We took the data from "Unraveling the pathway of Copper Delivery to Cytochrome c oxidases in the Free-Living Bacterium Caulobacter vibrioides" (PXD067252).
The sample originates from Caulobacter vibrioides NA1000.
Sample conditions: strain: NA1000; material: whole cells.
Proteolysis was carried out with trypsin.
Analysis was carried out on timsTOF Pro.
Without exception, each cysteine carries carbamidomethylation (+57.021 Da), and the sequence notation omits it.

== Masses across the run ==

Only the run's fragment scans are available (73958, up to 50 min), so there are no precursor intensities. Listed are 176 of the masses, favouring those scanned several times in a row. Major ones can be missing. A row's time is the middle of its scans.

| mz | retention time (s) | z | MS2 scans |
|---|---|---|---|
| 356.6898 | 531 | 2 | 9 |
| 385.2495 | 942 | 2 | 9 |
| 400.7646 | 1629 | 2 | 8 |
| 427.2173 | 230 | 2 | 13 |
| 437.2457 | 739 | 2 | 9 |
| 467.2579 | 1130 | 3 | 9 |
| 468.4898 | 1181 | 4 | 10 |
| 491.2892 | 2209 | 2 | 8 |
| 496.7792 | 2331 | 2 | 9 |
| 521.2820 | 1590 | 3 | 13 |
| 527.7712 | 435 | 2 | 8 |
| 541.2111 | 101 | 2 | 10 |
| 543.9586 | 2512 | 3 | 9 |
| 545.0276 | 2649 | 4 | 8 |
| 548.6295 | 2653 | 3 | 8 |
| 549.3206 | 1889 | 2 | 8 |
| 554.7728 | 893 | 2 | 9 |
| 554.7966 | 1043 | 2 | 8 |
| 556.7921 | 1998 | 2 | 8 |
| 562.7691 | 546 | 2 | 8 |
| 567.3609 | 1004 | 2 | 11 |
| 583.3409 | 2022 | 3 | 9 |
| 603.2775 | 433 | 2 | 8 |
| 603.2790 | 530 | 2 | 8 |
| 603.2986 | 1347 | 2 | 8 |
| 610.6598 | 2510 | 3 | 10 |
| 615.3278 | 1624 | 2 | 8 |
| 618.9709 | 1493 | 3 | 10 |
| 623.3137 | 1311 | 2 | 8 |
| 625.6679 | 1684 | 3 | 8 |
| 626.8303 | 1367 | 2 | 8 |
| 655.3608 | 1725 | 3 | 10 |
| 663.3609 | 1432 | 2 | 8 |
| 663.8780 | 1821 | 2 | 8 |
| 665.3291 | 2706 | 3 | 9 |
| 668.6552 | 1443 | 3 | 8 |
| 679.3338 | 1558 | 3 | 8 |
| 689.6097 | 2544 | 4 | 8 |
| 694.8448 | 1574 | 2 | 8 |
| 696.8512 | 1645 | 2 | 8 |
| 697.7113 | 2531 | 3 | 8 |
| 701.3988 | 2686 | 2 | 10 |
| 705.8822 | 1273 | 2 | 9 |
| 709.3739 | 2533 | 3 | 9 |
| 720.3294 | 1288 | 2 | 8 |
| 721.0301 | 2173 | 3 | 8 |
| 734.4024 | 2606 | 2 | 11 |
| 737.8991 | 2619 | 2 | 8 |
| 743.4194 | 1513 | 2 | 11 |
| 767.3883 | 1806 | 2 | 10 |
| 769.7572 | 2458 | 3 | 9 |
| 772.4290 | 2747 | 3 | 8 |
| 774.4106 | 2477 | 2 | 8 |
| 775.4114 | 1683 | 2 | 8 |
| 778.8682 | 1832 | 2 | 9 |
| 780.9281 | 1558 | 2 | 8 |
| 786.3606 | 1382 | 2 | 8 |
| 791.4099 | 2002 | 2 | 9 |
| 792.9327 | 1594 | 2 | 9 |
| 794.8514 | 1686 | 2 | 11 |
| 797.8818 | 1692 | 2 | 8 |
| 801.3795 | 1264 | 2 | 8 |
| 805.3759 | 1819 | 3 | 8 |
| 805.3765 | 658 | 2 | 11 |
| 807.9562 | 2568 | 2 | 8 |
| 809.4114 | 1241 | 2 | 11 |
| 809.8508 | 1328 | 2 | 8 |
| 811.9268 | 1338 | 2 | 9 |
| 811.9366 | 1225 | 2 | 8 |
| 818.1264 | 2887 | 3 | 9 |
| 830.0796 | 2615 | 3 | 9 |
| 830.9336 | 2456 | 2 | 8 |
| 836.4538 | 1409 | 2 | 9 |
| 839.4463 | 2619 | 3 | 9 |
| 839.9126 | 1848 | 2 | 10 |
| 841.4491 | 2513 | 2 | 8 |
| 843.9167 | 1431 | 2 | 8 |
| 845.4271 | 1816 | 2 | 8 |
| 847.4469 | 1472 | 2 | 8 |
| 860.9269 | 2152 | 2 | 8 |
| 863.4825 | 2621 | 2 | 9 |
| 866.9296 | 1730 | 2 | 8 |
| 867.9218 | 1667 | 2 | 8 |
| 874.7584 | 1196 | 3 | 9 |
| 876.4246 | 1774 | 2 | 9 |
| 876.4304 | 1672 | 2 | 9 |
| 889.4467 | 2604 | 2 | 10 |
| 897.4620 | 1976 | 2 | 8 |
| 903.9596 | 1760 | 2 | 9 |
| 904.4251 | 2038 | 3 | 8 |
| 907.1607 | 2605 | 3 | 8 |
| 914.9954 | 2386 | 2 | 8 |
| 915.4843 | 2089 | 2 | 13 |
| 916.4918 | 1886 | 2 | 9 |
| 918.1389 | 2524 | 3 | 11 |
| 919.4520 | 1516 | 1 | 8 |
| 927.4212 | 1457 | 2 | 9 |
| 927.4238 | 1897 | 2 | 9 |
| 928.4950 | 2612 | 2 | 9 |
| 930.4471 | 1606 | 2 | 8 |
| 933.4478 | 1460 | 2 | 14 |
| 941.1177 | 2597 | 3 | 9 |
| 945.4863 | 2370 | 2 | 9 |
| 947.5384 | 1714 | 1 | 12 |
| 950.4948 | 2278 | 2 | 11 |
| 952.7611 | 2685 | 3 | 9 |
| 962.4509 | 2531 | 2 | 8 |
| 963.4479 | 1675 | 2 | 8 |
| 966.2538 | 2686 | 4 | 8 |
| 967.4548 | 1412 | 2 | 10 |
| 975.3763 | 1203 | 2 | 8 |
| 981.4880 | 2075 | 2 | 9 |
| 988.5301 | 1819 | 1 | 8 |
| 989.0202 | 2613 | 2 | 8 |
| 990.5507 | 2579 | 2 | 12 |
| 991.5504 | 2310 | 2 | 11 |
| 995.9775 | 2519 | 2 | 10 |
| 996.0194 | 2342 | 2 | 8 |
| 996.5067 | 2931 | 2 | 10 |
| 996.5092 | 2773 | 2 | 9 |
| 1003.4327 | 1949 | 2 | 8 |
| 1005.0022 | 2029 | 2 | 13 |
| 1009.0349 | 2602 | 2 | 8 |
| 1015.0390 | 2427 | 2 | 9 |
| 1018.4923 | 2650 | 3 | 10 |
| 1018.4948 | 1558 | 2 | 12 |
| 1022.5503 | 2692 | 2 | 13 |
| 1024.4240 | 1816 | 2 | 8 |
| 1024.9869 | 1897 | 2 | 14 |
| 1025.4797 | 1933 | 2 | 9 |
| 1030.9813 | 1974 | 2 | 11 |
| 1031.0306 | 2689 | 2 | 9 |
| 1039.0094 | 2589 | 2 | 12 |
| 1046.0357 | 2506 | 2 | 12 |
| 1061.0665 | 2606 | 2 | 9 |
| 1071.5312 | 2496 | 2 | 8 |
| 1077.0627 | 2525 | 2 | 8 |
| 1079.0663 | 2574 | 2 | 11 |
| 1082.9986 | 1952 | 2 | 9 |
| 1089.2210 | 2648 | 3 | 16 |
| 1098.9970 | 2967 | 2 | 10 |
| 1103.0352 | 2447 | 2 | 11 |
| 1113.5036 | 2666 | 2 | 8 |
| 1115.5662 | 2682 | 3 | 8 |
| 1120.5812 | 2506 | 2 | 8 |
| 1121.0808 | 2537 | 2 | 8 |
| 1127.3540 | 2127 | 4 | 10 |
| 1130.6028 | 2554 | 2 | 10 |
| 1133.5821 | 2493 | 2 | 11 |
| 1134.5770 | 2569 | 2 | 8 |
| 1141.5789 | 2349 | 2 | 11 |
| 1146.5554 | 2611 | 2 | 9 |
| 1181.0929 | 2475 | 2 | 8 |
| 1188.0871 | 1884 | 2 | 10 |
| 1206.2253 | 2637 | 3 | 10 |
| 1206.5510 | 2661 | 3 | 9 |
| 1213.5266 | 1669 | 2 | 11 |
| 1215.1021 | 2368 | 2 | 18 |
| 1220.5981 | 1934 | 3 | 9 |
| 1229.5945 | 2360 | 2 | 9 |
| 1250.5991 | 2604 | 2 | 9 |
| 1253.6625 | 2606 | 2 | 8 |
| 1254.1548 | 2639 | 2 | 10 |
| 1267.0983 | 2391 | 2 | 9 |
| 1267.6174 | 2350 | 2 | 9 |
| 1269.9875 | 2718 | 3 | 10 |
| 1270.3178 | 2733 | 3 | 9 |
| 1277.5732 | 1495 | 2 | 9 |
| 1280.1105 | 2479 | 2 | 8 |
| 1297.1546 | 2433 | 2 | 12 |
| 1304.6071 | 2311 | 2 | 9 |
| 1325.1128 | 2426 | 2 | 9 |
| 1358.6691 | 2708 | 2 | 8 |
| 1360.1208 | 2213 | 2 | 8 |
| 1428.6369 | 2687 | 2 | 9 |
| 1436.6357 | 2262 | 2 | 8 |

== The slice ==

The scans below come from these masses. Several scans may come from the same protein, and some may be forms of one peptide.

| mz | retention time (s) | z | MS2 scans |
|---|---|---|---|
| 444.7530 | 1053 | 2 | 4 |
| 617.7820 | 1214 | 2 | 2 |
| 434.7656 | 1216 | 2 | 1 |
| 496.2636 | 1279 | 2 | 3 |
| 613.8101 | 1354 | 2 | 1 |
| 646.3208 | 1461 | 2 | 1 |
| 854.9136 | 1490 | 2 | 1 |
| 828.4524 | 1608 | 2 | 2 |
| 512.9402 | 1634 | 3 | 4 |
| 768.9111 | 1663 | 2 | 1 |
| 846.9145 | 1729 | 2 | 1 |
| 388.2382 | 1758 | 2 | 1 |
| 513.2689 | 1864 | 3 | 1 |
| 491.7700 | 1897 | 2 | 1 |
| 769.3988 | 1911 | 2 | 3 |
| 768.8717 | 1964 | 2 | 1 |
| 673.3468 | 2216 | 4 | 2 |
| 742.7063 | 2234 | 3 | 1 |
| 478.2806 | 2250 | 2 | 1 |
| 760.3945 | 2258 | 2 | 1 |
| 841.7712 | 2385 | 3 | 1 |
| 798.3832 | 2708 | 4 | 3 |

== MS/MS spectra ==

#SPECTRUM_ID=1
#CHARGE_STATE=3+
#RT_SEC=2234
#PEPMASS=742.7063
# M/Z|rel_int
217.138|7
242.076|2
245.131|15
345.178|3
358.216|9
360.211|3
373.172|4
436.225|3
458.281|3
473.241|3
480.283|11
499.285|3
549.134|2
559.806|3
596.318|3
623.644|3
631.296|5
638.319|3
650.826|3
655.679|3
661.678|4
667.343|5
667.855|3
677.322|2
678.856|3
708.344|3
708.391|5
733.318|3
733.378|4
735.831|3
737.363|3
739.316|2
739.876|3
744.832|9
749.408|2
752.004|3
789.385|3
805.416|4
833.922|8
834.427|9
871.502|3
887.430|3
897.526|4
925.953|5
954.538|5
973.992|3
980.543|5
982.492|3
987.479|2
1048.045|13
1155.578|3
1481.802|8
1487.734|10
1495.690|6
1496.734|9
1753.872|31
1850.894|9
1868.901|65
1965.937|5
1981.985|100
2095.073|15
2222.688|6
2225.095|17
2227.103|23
Assigned peaks: {"480.283": "y4", "708.391": "y6 +LD", "980.543": "y9 +SGK", "667.343": "y12^2 +TDH", "1496.734": "y13 +Y", "805.416": "y14^2 +L", "833.922": "y15^2 +G", "1753.872": "y16 +S", "1868.901": "y17 +D", "1981.985": "y18 +L", "2095.073": "y19 +L", "1048.045": "y19^2", "245.131": "b2 +ML", "358.216": "b3 +L", "473.241": "b4 +D", "739.876": "y13-H2O^2", "1850.894": "y17-H2O", "925.953": "y17-H2O^2", "982.492": "y18-H2O^2", "217.138": "a2", "373.172": "internal LDSG", "834.427": "y15^2 13C"}
What it could be:
1. MLLDSGLYTDHSGKLDGYLK 0.99
Source protein: TIGR02594 family protein (CCNA_03348, A0A0H3CBC8)

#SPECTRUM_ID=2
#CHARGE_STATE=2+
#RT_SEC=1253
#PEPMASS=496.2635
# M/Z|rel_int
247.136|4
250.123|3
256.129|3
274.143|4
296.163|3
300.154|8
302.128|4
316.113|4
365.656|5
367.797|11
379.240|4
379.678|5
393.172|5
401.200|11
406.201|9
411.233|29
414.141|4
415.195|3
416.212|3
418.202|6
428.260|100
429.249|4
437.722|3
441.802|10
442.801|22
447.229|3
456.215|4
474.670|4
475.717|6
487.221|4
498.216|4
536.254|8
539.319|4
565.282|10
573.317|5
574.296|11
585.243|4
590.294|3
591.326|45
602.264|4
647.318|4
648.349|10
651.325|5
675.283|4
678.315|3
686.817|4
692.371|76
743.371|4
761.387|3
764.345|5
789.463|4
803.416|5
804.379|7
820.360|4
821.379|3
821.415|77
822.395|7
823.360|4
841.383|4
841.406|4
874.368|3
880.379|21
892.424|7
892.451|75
Assigned peaks: {"428.260": "y4", "591.326": "y5 +Y", "296.163": "y5^2", "692.371": "y6 +T", "821.415": "y7 +E", "892.451": "y8 +A", "300.154": "b3 +VAE", "401.200": "b4 +T", "411.233": "y4-NH3", "574.296": "y5-NH3", "804.379": "y7-NH3", "437.722": "y8-H2O^2"}
What it could be:
1. VAETYPGVR 0.99
Source protein: Acetyltransferase (CCNA_00120, A0A0H3C608)

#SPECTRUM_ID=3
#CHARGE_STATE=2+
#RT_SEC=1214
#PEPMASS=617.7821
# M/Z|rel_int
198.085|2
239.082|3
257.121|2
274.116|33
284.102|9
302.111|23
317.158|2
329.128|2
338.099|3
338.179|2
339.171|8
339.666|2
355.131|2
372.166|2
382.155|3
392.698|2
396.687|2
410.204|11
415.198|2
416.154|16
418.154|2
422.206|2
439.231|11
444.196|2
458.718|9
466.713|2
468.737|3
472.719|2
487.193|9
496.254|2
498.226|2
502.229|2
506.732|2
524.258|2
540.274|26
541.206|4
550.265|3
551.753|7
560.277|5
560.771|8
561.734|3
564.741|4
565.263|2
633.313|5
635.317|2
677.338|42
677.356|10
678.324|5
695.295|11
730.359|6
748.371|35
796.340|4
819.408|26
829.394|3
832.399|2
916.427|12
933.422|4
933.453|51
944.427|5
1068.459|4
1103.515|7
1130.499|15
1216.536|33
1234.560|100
Assigned peaks: {"338.179": "y2 +YR", "439.231": "y3 +T", "540.274": "y4 +T", "677.338": "y5 +H", "339.171": "y5^2", "748.371": "y6 +A", "819.408": "y7 +A", "410.204": "y7^2", "933.453": "y8 +N", "560.277": "y9^2 +W", "302.111": "b2 +DW", "416.154": "b3 +N", "487.193": "b4 +A", "695.295": "b6 +AH", "796.340": "b7 +T", "422.206": "y3-NH3", "730.359": "y6-H2O", "916.427": "y8-NH3", "458.718": "y8-NH3^2", "551.753": "y9-NH3^2", "284.102": "b2-H2O", "541.206": "b5-NH3", "274.116": "a2", "1234.560": "prec", "372.166": "internal WNA"}
What it could be:
1. DWNAAHTTYR 0.99
Source protein: ADP-ribosylglycohydrolase (CCNA_01939, A0A0H3C947)

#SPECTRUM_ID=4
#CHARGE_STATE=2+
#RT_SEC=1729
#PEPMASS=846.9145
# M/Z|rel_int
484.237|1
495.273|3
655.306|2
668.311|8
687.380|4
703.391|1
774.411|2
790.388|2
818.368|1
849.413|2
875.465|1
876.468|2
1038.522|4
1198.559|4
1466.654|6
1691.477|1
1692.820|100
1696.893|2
Assigned peaks: {"687.380": "y7", "774.411": "y8 +S", "875.465": "y9 +T", "1038.522": "y10 +Y", "1198.559": "y11 +C", "668.311": "y12^2 +H", "1466.654": "y13 +M", "495.273": "b4", "655.306": "b5 +C", "818.368": "b6 +Y", "1692.820": "prec"}
What it could be:
1. ILMHCYTSGAELAAR 0.99
Source protein: Mg-dependent Dnase TatD (CCNA_01898, A0A0H3C8G2)

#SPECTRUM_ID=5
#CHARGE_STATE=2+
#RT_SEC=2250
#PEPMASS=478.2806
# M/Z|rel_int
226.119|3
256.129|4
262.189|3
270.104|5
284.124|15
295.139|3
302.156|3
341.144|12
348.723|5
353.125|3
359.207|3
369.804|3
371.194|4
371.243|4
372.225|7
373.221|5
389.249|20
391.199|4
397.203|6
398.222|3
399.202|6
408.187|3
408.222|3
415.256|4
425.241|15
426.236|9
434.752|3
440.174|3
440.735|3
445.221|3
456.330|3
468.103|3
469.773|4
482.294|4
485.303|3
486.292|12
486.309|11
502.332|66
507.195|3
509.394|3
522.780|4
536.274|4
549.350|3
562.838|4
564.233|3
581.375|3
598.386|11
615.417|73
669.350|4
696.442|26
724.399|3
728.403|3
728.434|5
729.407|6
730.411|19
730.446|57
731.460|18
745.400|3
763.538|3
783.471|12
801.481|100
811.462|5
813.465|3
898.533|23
Assigned peaks: {"389.249": "y3 +TLR", "502.332": "y4 +L", "615.417": "y5 +L", "730.446": "y6 +D", "801.481": "y7 +A", "898.533": "y8 +P", "226.119": "b3 +GPA", "341.144": "b4 +D", "371.243": "y3-H2O", "372.225": "y3-NH3", "485.303": "y4-NH3", "598.386": "y5-NH3", "783.471": "y7-H2O", "469.773": "prec-NH3^2", "284.124": "internal PAD"}
What it could be:
1. GPADLLTLR 0.99
Source protein: precorrin-2 dehydrogenase (CCNA_00024, A0A0H3C2J6)

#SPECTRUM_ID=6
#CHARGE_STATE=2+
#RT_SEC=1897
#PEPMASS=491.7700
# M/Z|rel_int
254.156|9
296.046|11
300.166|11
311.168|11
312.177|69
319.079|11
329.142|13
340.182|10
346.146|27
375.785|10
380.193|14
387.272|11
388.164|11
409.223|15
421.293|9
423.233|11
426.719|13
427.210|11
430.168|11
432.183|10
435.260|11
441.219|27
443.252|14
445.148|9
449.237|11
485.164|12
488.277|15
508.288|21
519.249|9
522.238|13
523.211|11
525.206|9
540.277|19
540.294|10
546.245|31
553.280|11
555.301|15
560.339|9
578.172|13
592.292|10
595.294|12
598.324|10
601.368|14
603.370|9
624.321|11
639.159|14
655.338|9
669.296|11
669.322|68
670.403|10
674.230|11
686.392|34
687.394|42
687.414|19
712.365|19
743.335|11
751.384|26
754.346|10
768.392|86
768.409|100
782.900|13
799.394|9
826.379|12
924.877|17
Assigned peaks: {"312.177": "y2 +HR", "427.210": "y3 +D", "540.294": "y4 +L", "669.322": "y5 +E", "768.392": "y6 +V", "443.252": "b4", "751.384": "y6-NH3"}
What it could be:
1. TLVELDHR 0.98
Source protein: 16S rRNA m(2)G 1207 methyltransferase RsmC (CCNA_01914, A0A0H3C929)

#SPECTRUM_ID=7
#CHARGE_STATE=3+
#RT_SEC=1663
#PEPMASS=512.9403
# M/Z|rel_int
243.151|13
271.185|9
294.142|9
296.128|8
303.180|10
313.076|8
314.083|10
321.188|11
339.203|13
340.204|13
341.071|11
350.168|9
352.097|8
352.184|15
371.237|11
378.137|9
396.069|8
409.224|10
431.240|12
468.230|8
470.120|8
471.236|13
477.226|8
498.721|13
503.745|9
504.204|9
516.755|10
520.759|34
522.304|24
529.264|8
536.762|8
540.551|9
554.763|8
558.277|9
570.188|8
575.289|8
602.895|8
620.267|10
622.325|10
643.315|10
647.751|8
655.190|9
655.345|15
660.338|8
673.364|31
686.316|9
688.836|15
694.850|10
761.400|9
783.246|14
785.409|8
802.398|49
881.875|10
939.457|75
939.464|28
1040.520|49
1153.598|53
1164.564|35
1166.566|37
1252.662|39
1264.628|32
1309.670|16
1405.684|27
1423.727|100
Assigned peaks: {"303.180": "y2 +QR", "431.240": "y3 +Q", "673.364": "y5 +LE", "802.398": "y6 +E", "939.464": "y7 +H", "1040.520": "y8 +T", "520.759": "y8^2", "1153.598": "y9 +L", "1252.662": "y10 +V", "1309.670": "y11 +G", "655.345": "y11^2", "1423.727": "y12 +N"}
What it could be:
1. INGVLTHELEQQR 0.99
Source protein: TIGR02594 family protein (CCNA_03348, A0A0H3CBC8)

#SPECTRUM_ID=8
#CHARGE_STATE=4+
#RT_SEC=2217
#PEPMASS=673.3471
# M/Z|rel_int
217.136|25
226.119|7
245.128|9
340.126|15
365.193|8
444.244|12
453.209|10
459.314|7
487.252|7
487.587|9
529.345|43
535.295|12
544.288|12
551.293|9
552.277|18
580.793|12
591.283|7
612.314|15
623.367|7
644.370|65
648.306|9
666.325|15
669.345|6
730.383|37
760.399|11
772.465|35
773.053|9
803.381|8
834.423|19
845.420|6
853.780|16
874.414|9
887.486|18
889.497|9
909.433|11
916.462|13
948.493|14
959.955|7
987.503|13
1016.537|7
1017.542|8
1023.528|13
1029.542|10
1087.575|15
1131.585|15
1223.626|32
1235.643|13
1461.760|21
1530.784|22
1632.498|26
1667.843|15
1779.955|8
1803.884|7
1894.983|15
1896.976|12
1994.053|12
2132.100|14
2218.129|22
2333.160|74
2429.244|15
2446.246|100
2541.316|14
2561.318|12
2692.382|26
Assigned peaks: {"529.345": "y5", "644.370": "y6 +D", "772.465": "y7 +K", "887.486": "y8 +D", "444.244": "y8^2", "1016.537": "y9 +E", "1087.575": "y10 +A", "544.288": "y10^2", "730.383": "y13^2 +PQF", "487.252": "y13^3", "1530.784": "y14 +A", "1667.843": "y15 +H", "834.423": "y15^2", "1894.983": "y17 +NL", "1994.053": "y18 +V", "2218.129": "y20 +SH", "2333.160": "y21 +D", "2446.246": "y22 +I", "1223.626": "y22^2", "612.314": "y22^4", "853.780": "y23^3 +L", "245.128": "b2 +ML", "1023.528": "b9", "580.793": "b10^2 +H", "1803.884": "b16", "959.955": "b17^2 +D", "2429.244": "y22-NH3", "2541.316": "y23-H2O", "217.136": "a2", "226.119": "internal PQ", "340.126": "internal DSH", "365.193": "internal NLH", "453.209": "internal IDSH", "487.587": "y13^3 13C", "1017.542": "y9 13C"}
What it could be:
1. MLIDSHVNLHAPQFAEDKDAVIAR 0.99
Source protein: Mg-dependent Dnase TatD (CCNA_01898, A0A0H3C8G2)

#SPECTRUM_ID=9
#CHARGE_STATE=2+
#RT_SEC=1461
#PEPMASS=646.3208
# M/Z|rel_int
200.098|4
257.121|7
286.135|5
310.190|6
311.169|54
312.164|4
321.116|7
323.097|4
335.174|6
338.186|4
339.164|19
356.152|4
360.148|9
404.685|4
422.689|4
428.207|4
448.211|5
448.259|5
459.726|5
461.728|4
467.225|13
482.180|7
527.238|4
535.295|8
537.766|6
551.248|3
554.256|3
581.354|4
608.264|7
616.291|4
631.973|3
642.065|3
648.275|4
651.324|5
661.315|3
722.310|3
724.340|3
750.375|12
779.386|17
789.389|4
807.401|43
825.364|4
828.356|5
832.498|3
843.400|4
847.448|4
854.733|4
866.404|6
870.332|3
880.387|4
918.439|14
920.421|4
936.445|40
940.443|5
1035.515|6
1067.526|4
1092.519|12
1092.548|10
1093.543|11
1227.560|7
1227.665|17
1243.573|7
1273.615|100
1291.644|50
Assigned peaks: {"335.174": "y3 +MGK", "448.259": "y4 +L", "535.295": "y5 +S", "750.375": "y7 +TN", "807.401": "y8 +G", "936.445": "y9 +E", "1035.515": "y10 +V", "1092.548": "y11 +G", "257.121": "b3 +QAG", "789.389": "y8-H2O", "918.439": "y9-H2O", "459.726": "y9-H2O^2", "537.766": "y11-H2O^2", "338.186": "b4-H2O", "339.164": "b4-NH3", "467.225": "b5-H2O", "940.443": "b10-NH3", "360.148": "internal GTNS", "1093.543": "y11 13C"}
What it could be:
1. QAGVEGTNSLMGK 0.99
Source protein: TIGR02594 family protein (CCNA_03348, A0A0H3CBC8)

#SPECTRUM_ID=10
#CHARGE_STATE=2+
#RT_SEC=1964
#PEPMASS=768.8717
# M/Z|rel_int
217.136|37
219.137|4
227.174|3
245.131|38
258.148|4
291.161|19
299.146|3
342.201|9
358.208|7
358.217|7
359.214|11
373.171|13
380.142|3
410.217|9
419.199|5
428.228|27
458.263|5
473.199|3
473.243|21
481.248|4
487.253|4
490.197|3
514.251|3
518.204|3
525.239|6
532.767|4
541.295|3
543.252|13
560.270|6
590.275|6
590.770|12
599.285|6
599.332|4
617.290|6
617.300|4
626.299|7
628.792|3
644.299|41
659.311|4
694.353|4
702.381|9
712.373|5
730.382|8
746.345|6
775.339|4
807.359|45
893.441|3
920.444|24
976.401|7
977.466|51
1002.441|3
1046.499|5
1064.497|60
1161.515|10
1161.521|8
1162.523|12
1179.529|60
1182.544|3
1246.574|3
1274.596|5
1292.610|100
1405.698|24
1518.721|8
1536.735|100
Compared with scan 1, the neutral mass is about 689.37 Da lighter. Recurring here: scan 1's b2, b3 and b4. Shifted by that mass: that scan's y13 to 807.359 (y7 here), y16 to 1064.497 (y10 here), y17 to 1179.529 (y11 here), y18 to 1292.610 (y12 here), y19 to 1405.698 (y13 here).
Assigned peaks: {"291.161": "y3 +SGK", "428.228": "y4 +H", "543.252": "y5 +D", "644.299": "y6 +T", "807.359": "y7 +Y", "920.444": "y8 +L", "977.466": "y9 +G", "1064.497": "y10 +S", "1179.529": "y11 +D", "590.275": "y11^2", "1292.610": "y12 +L", "1405.698": "y13 +L", "245.131": "b2 +ML", "358.217": "b3 +L", "473.243": "b4 +D", "560.270": "b5 +S", "617.300": "b6 +G", "730.382": "b7 +L", "893.441": "b8 +Y", "1246.574": "b11 +TDH", "410.217": "y4-H2O", "525.239": "y5-H2O", "626.299": "y6-H2O", "1046.499": "y10-H2O", "1161.515": "y11-H2O", "1274.596": "y12-H2O", "694.353": "y13-H2O^2", "599.285": "b6-H2O", "712.373": "b7-H2O", "217.136": "a2", "702.381": "a7", "1536.735": "prec", "227.174": "internal LL", "342.201": "internal LLD", "373.171": "internal LDSG", "380.142": "internal YTD", "1162.523": "y11-H2O 13C"}
What it could be:
1. MLLDSGLYTDHSGK 0.99
Source protein: TIGR02594 family protein (CCNA_03348, A0A0H3CBC8)

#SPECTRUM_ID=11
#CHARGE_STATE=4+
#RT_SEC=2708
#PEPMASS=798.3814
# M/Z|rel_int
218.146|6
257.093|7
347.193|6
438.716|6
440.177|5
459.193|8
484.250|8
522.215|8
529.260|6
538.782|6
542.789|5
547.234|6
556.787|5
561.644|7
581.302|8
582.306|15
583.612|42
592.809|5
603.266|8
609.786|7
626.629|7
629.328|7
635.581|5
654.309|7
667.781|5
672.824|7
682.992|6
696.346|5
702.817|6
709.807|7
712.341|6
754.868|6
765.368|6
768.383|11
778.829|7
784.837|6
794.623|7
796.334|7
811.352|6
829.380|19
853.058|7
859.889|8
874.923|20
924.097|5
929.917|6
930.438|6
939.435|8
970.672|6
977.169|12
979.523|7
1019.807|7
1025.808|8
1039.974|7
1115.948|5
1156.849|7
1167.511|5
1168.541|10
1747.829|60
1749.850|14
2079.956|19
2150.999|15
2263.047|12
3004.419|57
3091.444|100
Assigned peaks: {"218.146": "y2 +AK", "347.193": "y3 +E", "484.250": "y4 +H", "581.302": "y5 +P", "438.716": "y8^2 +GTH", "538.782": "y10^2 +TV", "768.383": "y13^2 +IWC", "1747.829": "y15 +PD", "1039.974": "y18^2 +MAE", "2263.047": "y20 +IA", "924.097": "y25^3", "3004.419": "y27 +SF", "3091.444": "y28 +S", "556.787": "b11^2", "609.786": "y11-H2O^2", "702.817": "y12-H2O^2", "929.917": "y16-H2O^2", "930.438": "y16-NH3^2", "603.266": "b6-H2O", "547.234": "internal WCTV"}
What it could be:
1. VSSFEAVHAIAMAEPDIWCTVGTHPHEAK 0.90
Source protein: Mg-dependent Dnase TatD (CCNA_01898, A0A0H3C8G2)

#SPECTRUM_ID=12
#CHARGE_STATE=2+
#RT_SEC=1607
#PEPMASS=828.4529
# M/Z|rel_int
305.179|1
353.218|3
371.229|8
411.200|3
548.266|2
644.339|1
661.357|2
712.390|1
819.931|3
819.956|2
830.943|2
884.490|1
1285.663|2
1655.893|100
Assigned peaks: {"305.179": "y3 +ASK", "548.266": "y5 +EN", "661.357": "y6 +L", "1285.663": "y12", "371.229": "b3 +KLE", "884.490": "y8-H2O", "353.218": "b3-H2O", "819.931": "prec-NH3^2", "1655.893": "prec"}
What it could be:
1. KLEPASQQILENASK 0.90
Source protein: TIGR02594 family protein (CCNA_03348, A0A0H3CBC8)

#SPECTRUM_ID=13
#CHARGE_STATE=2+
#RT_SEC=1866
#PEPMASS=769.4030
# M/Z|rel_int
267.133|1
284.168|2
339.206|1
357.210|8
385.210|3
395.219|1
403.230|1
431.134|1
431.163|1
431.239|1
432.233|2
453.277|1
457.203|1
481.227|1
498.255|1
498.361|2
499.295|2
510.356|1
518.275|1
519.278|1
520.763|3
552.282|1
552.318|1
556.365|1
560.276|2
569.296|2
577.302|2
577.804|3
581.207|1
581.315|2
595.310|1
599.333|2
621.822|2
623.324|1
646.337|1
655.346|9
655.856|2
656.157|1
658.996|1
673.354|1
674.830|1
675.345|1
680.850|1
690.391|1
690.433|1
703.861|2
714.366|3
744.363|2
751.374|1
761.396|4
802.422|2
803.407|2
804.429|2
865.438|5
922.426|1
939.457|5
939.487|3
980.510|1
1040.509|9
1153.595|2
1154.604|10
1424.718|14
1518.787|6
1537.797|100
Compared with scan 7, this peptide measures about 0.99 Da heavier. Recurring here: that scan's y3, y5, y7, y8, y8^2, y9 and y11^2. Shifted by that mass: that scan's y12 to 1424.718.
Assigned peaks: {"431.239": "y3 +QQR", "560.276": "y4 +E", "673.354": "y5 +L", "939.457": "y7 +HE", "1040.509": "y8 +T", "520.763": "y8^2", "1153.595": "y9 +L", "577.302": "y9^2", "655.346": "y11^2 +GV", "1424.718": "y12 +N(deam)", "385.210": "b4", "599.333": "b6 +LT", "865.438": "b8 +HE", "922.426": "y7-NH3", "646.337": "y11-H2O^2", "703.861": "y12-H2O^2", "1537.797": "prec", "577.804": "y9^2 13C"}
What it could be:
1. IN(deam)GVLTHELEQQR 0.99
Source protein: TIGR02594 family protein (CCNA_03348, A0A0H3CBC8)

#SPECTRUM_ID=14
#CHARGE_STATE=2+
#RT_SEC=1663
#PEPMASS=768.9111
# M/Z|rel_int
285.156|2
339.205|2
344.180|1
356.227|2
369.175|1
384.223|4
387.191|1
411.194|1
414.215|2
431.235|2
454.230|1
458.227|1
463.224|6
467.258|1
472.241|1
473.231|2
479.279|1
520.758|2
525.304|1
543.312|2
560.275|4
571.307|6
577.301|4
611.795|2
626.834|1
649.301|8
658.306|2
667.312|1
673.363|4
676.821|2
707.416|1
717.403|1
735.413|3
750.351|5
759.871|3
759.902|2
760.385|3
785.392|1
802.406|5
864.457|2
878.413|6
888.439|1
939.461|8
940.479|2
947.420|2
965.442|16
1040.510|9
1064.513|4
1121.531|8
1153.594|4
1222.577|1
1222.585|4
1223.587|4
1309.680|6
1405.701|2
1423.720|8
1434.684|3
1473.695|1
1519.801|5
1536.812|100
The same neutral mass as scan 7, at another charge and at about the same time. Recurring here: scan 7's y5, y6, y7, y8, y8^2, y9, y11 and y12.
Assigned peaks: {"431.235": "y3 +QQR", "560.275": "y4 +E", "673.363": "y5 +L", "802.406": "y6 +E", "939.461": "y7 +H", "1040.510": "y8 +T", "520.758": "y8^2", "1153.594": "y9 +L", "577.301": "y9^2", "626.834": "y10^2 +V", "1309.680": "y11 +G", "1423.720": "y12 +N", "285.156": "b3 +ING", "384.223": "b4 +V", "735.413": "b7 +LTH", "864.457": "b8 +E", "1405.701": "y12-H2O", "717.403": "b7-H2O", "356.227": "a4", "707.416": "a7", "759.902": "prec-H2O^2", "1536.812": "prec"}
What it could be:
1. INGVLTHELEQQR 0.99
Source protein: TIGR02594 family protein (CCNA_03348, A0A0H3CBC8)
Likely interfering peptide: ALETGVSQTWSNSR/2 at m/z 768.37, with y4 463.224, b5 472.241, b6 571.307, y5 649.301, y6 750.351, y7 878.413, y8 965.442, y9 1064.513, y10 1121.531, y11 1222.577

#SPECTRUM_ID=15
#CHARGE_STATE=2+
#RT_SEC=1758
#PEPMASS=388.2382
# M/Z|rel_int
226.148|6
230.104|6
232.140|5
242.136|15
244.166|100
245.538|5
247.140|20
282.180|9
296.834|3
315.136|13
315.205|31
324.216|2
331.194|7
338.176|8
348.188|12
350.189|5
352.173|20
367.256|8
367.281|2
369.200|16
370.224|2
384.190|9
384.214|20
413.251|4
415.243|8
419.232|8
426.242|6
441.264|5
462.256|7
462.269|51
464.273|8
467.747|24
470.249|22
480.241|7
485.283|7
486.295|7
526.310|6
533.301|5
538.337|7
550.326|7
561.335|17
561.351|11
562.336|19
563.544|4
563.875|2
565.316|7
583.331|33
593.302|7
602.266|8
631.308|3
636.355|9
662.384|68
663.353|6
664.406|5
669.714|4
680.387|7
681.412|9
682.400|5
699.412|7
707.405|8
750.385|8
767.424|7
Assigned peaks: {"244.166": "y2 +PK", "315.205": "y3 +A", "462.269": "y4 +F", "561.335": "y5 +V", "662.384": "y6 +T", "348.188": "internal TVF"}
What it could be:
1. LTVFAPK 0.99
Source protein: 16S rRNA m(2)G 1207 methyltransferase RsmC (CCNA_01914, A0A0H3C929)

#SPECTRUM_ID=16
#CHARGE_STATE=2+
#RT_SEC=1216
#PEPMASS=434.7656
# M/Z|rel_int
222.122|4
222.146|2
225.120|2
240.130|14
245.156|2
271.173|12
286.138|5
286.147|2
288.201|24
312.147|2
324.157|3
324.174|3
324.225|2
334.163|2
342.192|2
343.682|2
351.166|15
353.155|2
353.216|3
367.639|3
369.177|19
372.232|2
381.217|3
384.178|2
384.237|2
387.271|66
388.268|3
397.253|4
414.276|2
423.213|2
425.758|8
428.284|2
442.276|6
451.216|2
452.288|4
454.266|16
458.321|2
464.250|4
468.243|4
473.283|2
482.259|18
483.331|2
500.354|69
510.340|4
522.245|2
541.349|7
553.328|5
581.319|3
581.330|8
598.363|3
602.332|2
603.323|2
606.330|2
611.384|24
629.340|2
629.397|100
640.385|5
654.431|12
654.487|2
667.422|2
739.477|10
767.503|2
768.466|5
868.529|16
Assigned peaks: {"288.201": "y2 +LR", "387.271": "y3 +V", "500.354": "y4 +L", "629.397": "y5 +E", "240.130": "b2 +(pyro)-EK", "369.177": "b3 +E", "482.259": "b4 +L", "581.330": "b5 +V", "271.173": "y2-NH3", "483.331": "y4-NH3", "611.384": "y5-H2O", "739.477": "y6-H2O", "222.122": "b2-H2O", "351.166": "b3-H2O", "464.250": "b4-H2O", "454.266": "a4", "425.758": "prec-H2O^2", "868.529": "prec"}
What it could be:
1. (pyro)-EKELVLR 0.55
Source protein: TIGR02594 family protein (CCNA_03348, A0A0H3CBC8), if the peptide is right

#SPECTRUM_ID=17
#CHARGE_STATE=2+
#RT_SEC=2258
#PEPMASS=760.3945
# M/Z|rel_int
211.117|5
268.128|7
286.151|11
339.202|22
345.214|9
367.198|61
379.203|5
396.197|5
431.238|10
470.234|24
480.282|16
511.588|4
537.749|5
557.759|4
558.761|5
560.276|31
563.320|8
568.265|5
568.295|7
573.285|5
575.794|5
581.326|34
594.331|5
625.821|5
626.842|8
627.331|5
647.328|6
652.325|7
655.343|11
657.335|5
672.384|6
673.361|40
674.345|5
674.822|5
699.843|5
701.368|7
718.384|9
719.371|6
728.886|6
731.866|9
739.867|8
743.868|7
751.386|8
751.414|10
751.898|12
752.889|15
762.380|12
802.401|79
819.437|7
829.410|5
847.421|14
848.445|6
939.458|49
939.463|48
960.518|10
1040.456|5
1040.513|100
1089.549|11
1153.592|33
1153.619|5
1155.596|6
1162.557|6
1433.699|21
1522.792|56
Against scan 7, the neutral mass is about 17.02 Da lighter. The peaks in common include that scan's y3, y5, y6, y7, y8, y9 and y11^2.
Assigned peaks: {"431.238": "y3 +QQR", "560.276": "y4 +E", "673.361": "y5 +L", "802.401": "y6 +E", "939.463": "y7 +H", "470.234": "y7^2", "1040.513": "y8 +T", "1153.592": "y9 +L", "626.842": "y10^2 +V", "655.343": "y11^2 +G", "268.128": "b3 +IN(-nh3)G", "367.198": "b4 +V", "480.282": "b5 +L", "581.326": "b6 +T", "718.384": "b7 +H", "847.421": "b8 +E", "960.518": "b9 +L", "1089.549": "b10 +E", "286.151": "y2-NH3", "568.295": "y9-H2O^2", "563.320": "b6-H2O", "701.368": "b7-NH3", "829.410": "b8-H2O", "339.202": "a4", "819.437": "a8", "751.386": "prec-H2O^2"}
What it could be:
1. IN(-nh3)GVLTHELEQQR 0.75
Source protein: TIGR02594 family protein (CCNA_03348, A0A0H3CBC8), if the peptide is right

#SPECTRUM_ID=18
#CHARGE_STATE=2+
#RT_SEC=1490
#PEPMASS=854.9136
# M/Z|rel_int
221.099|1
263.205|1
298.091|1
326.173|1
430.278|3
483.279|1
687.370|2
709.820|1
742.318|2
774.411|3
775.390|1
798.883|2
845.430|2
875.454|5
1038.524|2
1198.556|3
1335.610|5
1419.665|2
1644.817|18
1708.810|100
Relative to scan 4, the neutral mass is about 16.00 Da heavier. The peaks in common include scan 4's y8, y9, y10 and y11.
Assigned peaks: {"430.278": "y4", "774.411": "y8", "875.454": "y9 +T", "1038.524": "y10 +Y", "1198.556": "y11 +C", "1335.610": "y12 +H", "1708.810": "prec"}
What it could be:
1. ILM(ox)HCYTSGAELAAR 0.90
Source protein: Mg-dependent Dnase TatD (CCNA_01898, A0A0H3C8G2)

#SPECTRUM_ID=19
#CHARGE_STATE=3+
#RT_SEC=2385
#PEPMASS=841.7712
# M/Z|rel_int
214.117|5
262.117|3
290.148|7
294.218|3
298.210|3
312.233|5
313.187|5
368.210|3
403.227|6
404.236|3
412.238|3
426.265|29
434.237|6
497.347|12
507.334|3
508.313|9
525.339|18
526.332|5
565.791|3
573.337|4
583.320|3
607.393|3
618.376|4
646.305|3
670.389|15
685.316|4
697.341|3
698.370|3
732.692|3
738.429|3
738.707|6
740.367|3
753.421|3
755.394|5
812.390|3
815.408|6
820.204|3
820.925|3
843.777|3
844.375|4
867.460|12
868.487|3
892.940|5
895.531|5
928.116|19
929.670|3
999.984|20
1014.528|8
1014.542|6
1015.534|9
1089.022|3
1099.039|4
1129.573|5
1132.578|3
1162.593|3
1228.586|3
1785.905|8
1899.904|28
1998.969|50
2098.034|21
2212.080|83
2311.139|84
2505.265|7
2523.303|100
Assigned peaks: {"290.148": "y2 +DR", "403.227": "y3 +I", "573.337": "y5 +AV", "670.389": "y6 +P", "753.421": "y7 +T(-h2o)", "867.460": "y8 +N", "434.237": "y8^2", "1014.542": "y9 +F", "1129.573": "y10 +D", "892.940": "y15^2", "1899.904": "y16 +D", "1998.969": "y17 +V", "999.984": "y17^2", "2098.034": "y18 +V", "2212.080": "y19 +N", "2311.139": "y20 +V", "312.233": "b3 +VLV", "426.265": "b4 +N", "525.339": "b5 +V", "895.531": "b8 +VDR", "755.394": "b13^2", "368.210": "y7-H2O^2", "294.218": "b3-H2O", "507.334": "b5-H2O", "508.313": "b5-NH3", "607.393": "b6-NH3", "497.347": "a5", "2523.303": "prec", "214.117": "internal VN", "262.117": "internal FN", "313.187": "internal VNV"}
What it could be:
1. VLVNVVDRPELCDFNT(-h2o)PAVIDR 0.90
Source protein: precorrin-2 dehydrogenase (CCNA_00024, A0A0H3C2J6)

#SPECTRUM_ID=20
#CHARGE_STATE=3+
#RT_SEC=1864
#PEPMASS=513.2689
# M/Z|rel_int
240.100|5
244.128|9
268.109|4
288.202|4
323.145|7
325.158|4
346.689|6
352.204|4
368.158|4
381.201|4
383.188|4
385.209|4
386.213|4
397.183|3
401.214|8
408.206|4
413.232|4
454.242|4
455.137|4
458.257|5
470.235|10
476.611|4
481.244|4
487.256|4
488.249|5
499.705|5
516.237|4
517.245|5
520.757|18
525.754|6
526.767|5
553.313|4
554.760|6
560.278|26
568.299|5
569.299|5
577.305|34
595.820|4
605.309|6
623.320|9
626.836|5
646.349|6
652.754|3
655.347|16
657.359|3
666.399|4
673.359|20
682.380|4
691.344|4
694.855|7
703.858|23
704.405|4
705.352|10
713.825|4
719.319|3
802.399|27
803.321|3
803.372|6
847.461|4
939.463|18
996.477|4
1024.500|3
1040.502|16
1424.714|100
Same neutral mass as scan 13, in a different charge state and at about the same time. Shared peaks include that scan's y4, y5, y7, y8, y8^2, y9^2, y11^2 and y12.
Assigned peaks: {"560.278": "y4", "673.359": "y5 +L", "802.399": "y6 +E", "939.463": "y7 +H", "470.235": "y7^2", "1040.502": "y8 +T", "520.757": "y8^2", "577.305": "y9^2 +L", "626.836": "y10^2 +V", "655.347": "y11^2 +G", "1424.714": "y12 +N(deam)", "385.209": "b4", "568.299": "y9-H2O^2", "646.349": "y11-H2O^2", "703.858": "y12-H2O^2", "481.244": "b9-NH3^2", "368.158": "internal THE"}
What it could be:
1. IN(deam)GVLTHELEQQR 0.98
Source protein: TIGR02594 family protein (CCNA_03348, A0A0H3CBC8)

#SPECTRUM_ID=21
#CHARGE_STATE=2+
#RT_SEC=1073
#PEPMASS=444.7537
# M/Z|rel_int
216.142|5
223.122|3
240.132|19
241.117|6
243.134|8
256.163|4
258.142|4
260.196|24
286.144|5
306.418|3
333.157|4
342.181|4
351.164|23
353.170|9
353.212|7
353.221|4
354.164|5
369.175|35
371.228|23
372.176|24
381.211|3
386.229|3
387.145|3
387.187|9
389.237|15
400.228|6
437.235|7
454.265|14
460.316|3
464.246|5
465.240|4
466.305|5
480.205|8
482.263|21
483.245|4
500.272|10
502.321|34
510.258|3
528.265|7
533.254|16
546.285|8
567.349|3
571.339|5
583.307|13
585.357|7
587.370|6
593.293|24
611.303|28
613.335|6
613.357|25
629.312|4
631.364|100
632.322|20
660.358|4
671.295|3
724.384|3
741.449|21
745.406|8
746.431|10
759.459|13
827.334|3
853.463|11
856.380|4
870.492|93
Assigned peaks: {"260.196": "y2 +LK", "389.237": "y3 +E", "502.321": "y4 +L", "631.364": "y5 +E", "759.459": "y6 +K", "258.142": "b2 +EK", "387.187": "b3 +E", "500.272": "b4 +L", "629.312": "b5 +E", "371.228": "y3-H2O", "613.357": "y5-H2O", "741.449": "y6-H2O", "240.132": "b2-H2O", "241.117": "b2-NH3", "369.175": "b3-H2O", "482.263": "b4-H2O", "483.245": "b4-NH3", "611.303": "b5-H2O", "724.384": "b6-H2O", "243.134": "internal EL", "354.164": "internal ELE-H2O", "372.176": "internal ELE"}
What it could be:
1. EKELELK 0.99
Source protein: TIGR02594 family protein (CCNA_03348, A0A0H3CBC8)

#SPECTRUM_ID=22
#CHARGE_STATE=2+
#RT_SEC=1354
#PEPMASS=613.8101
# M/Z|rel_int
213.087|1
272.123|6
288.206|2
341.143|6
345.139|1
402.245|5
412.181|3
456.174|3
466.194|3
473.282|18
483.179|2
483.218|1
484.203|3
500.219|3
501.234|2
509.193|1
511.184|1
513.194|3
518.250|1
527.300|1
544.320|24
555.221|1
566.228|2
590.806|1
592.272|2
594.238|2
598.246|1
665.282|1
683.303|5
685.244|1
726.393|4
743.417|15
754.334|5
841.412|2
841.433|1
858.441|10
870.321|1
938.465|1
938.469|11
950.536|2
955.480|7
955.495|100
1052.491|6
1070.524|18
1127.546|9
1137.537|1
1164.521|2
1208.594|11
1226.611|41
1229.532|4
Assigned peaks: {"288.206": "y2 +LR", "402.245": "y3 +N", "473.282": "y4 +A", "544.320": "y5 +A", "743.417": "y7 +QA", "858.441": "y8 +D", "955.495": "y9 +P", "1070.524": "y10 +D", "1127.546": "y11 +G", "272.123": "b3 +VGD", "484.203": "b5 +PD", "683.303": "b7 +QA", "754.334": "b8 +A", "1052.491": "b11 +ANL", "527.300": "y5-NH3", "726.393": "y7-NH3", "841.412": "y8-NH3", "938.469": "y9-NH3", "466.194": "b5-H2O", "665.282": "b7-H2O", "1226.611": "prec", "213.087": "internal DP", "341.143": "internal PDQ", "412.181": "internal PDQA", "456.174": "internal DPDQ", "483.218": "internal PDQAA"}
What it could be:
1. VGDPDQAAANLR 0.99
Source protein: TIGR02594 family protein (CCNA_03348, A0A0H3CBC8)

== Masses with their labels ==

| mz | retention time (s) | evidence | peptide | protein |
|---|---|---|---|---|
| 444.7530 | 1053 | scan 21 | EKELELK | TIGR02594 family protein (A0A0H3CBC8) |
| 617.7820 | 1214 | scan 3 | DWNAAHTTYR | ADP-ribosylglycohydrolase (A0A0H3C947) |
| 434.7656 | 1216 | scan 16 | (pyro)-EKELVLR (uncertain) | TIGR02594 family protein (A0A0H3CBC8), if the peptide is right |
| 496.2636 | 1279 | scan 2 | VAETYPGVR | Acetyltransferase (A0A0H3C608) |
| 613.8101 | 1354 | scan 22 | VGDPDQAAANLR | TIGR02594 family protein (A0A0H3CBC8) |
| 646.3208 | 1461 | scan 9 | QAGVEGTNSLMGK | TIGR02594 family protein (A0A0H3CBC8) |
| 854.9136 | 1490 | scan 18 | ILM(ox)HCYTSGAELAAR | Mg-dependent Dnase TatD (A0A0H3C8G2) |
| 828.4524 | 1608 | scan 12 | KLEPASQQILENASK | TIGR02594 family protein (A0A0H3CBC8) |
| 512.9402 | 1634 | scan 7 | INGVLTHELEQQR | TIGR02594 family protein (A0A0H3CBC8) |
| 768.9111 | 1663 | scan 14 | INGVLTHELEQQR | TIGR02594 family protein (A0A0H3CBC8) |
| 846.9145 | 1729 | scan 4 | ILMHCYTSGAELAAR | Mg-dependent Dnase TatD (A0A0H3C8G2) |
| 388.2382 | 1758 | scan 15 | LTVFAPK | 16S rRNA m(2)G 1207 methyltransferase RsmC (A0A0H3C929) |
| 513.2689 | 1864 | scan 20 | IN(deam)GVLTHELEQQR | TIGR02594 family protein (A0A0H3CBC8) |
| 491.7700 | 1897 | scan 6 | TLVELDHR | 16S rRNA m(2)G 1207 methyltransferase RsmC (A0A0H3C929) |
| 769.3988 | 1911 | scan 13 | IN(deam)GVLTHELEQQR | TIGR02594 family protein (A0A0H3CBC8) |
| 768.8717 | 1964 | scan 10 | MLLDSGLYTDHSGK | TIGR02594 family protein (A0A0H3CBC8) |
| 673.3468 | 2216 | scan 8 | MLIDSHVNLHAPQFAEDKDAVIAR | Mg-dependent Dnase TatD (A0A0H3C8G2) |
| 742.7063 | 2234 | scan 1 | MLLDSGLYTDHSGKLDGYLK | TIGR02594 family protein (A0A0H3CBC8) |
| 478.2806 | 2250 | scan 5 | GPADLLTLR | precorrin-2 dehydrogenase (A0A0H3C2J6) |
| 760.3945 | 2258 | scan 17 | IN(-nh3)GVLTHELEQQR (uncertain) | TIGR02594 family protein (A0A0H3CBC8), if the peptide is right |
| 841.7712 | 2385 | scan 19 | VLVNVVDRPELCDFNT(-h2o)PAVIDR | precorrin-2 dehydrogenase (A0A0H3C2J6) |
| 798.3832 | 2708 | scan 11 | VSSFEAVHAIAMAEPDIWCTVGTHPHEAK | Mg-dependent Dnase TatD (A0A0H3C8G2) |

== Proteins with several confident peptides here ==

- Scans 1, 7, 9, 10, 12, 13, 14, 20, 21 and 22: 7 peptides of TIGR02594 family protein (CCNA_03348, A0A0H3CBC8). These scans cover residues 40-46, 79-91, 103-134, 159-173 and 230-242 of its 318 residues. Scans 16 and 17 may belong here too.
- Scans 4, 8, 11 and 18: 3 peptides of Mg-dependent Dnase TatD (CCNA_01898, A0A0H3C8G2). These scans cover residues 4-27, 43-71 and 154-168 of its 262 residues.
- Scans 5 and 19: 2 peptides of precorrin-2 dehydrogenase (CCNA_00024, A0A0H3C2J6). These scans cover residues 80-101 and 206-214 of its 296 residues.
- Scans 6 and 15: 2 peptides of 16S rRNA m(2)G 1207 methyltransferase RsmC (CCNA_01914, A0A0H3C929). These scans cover residues 75-81 and 192-199 of its 302 residues.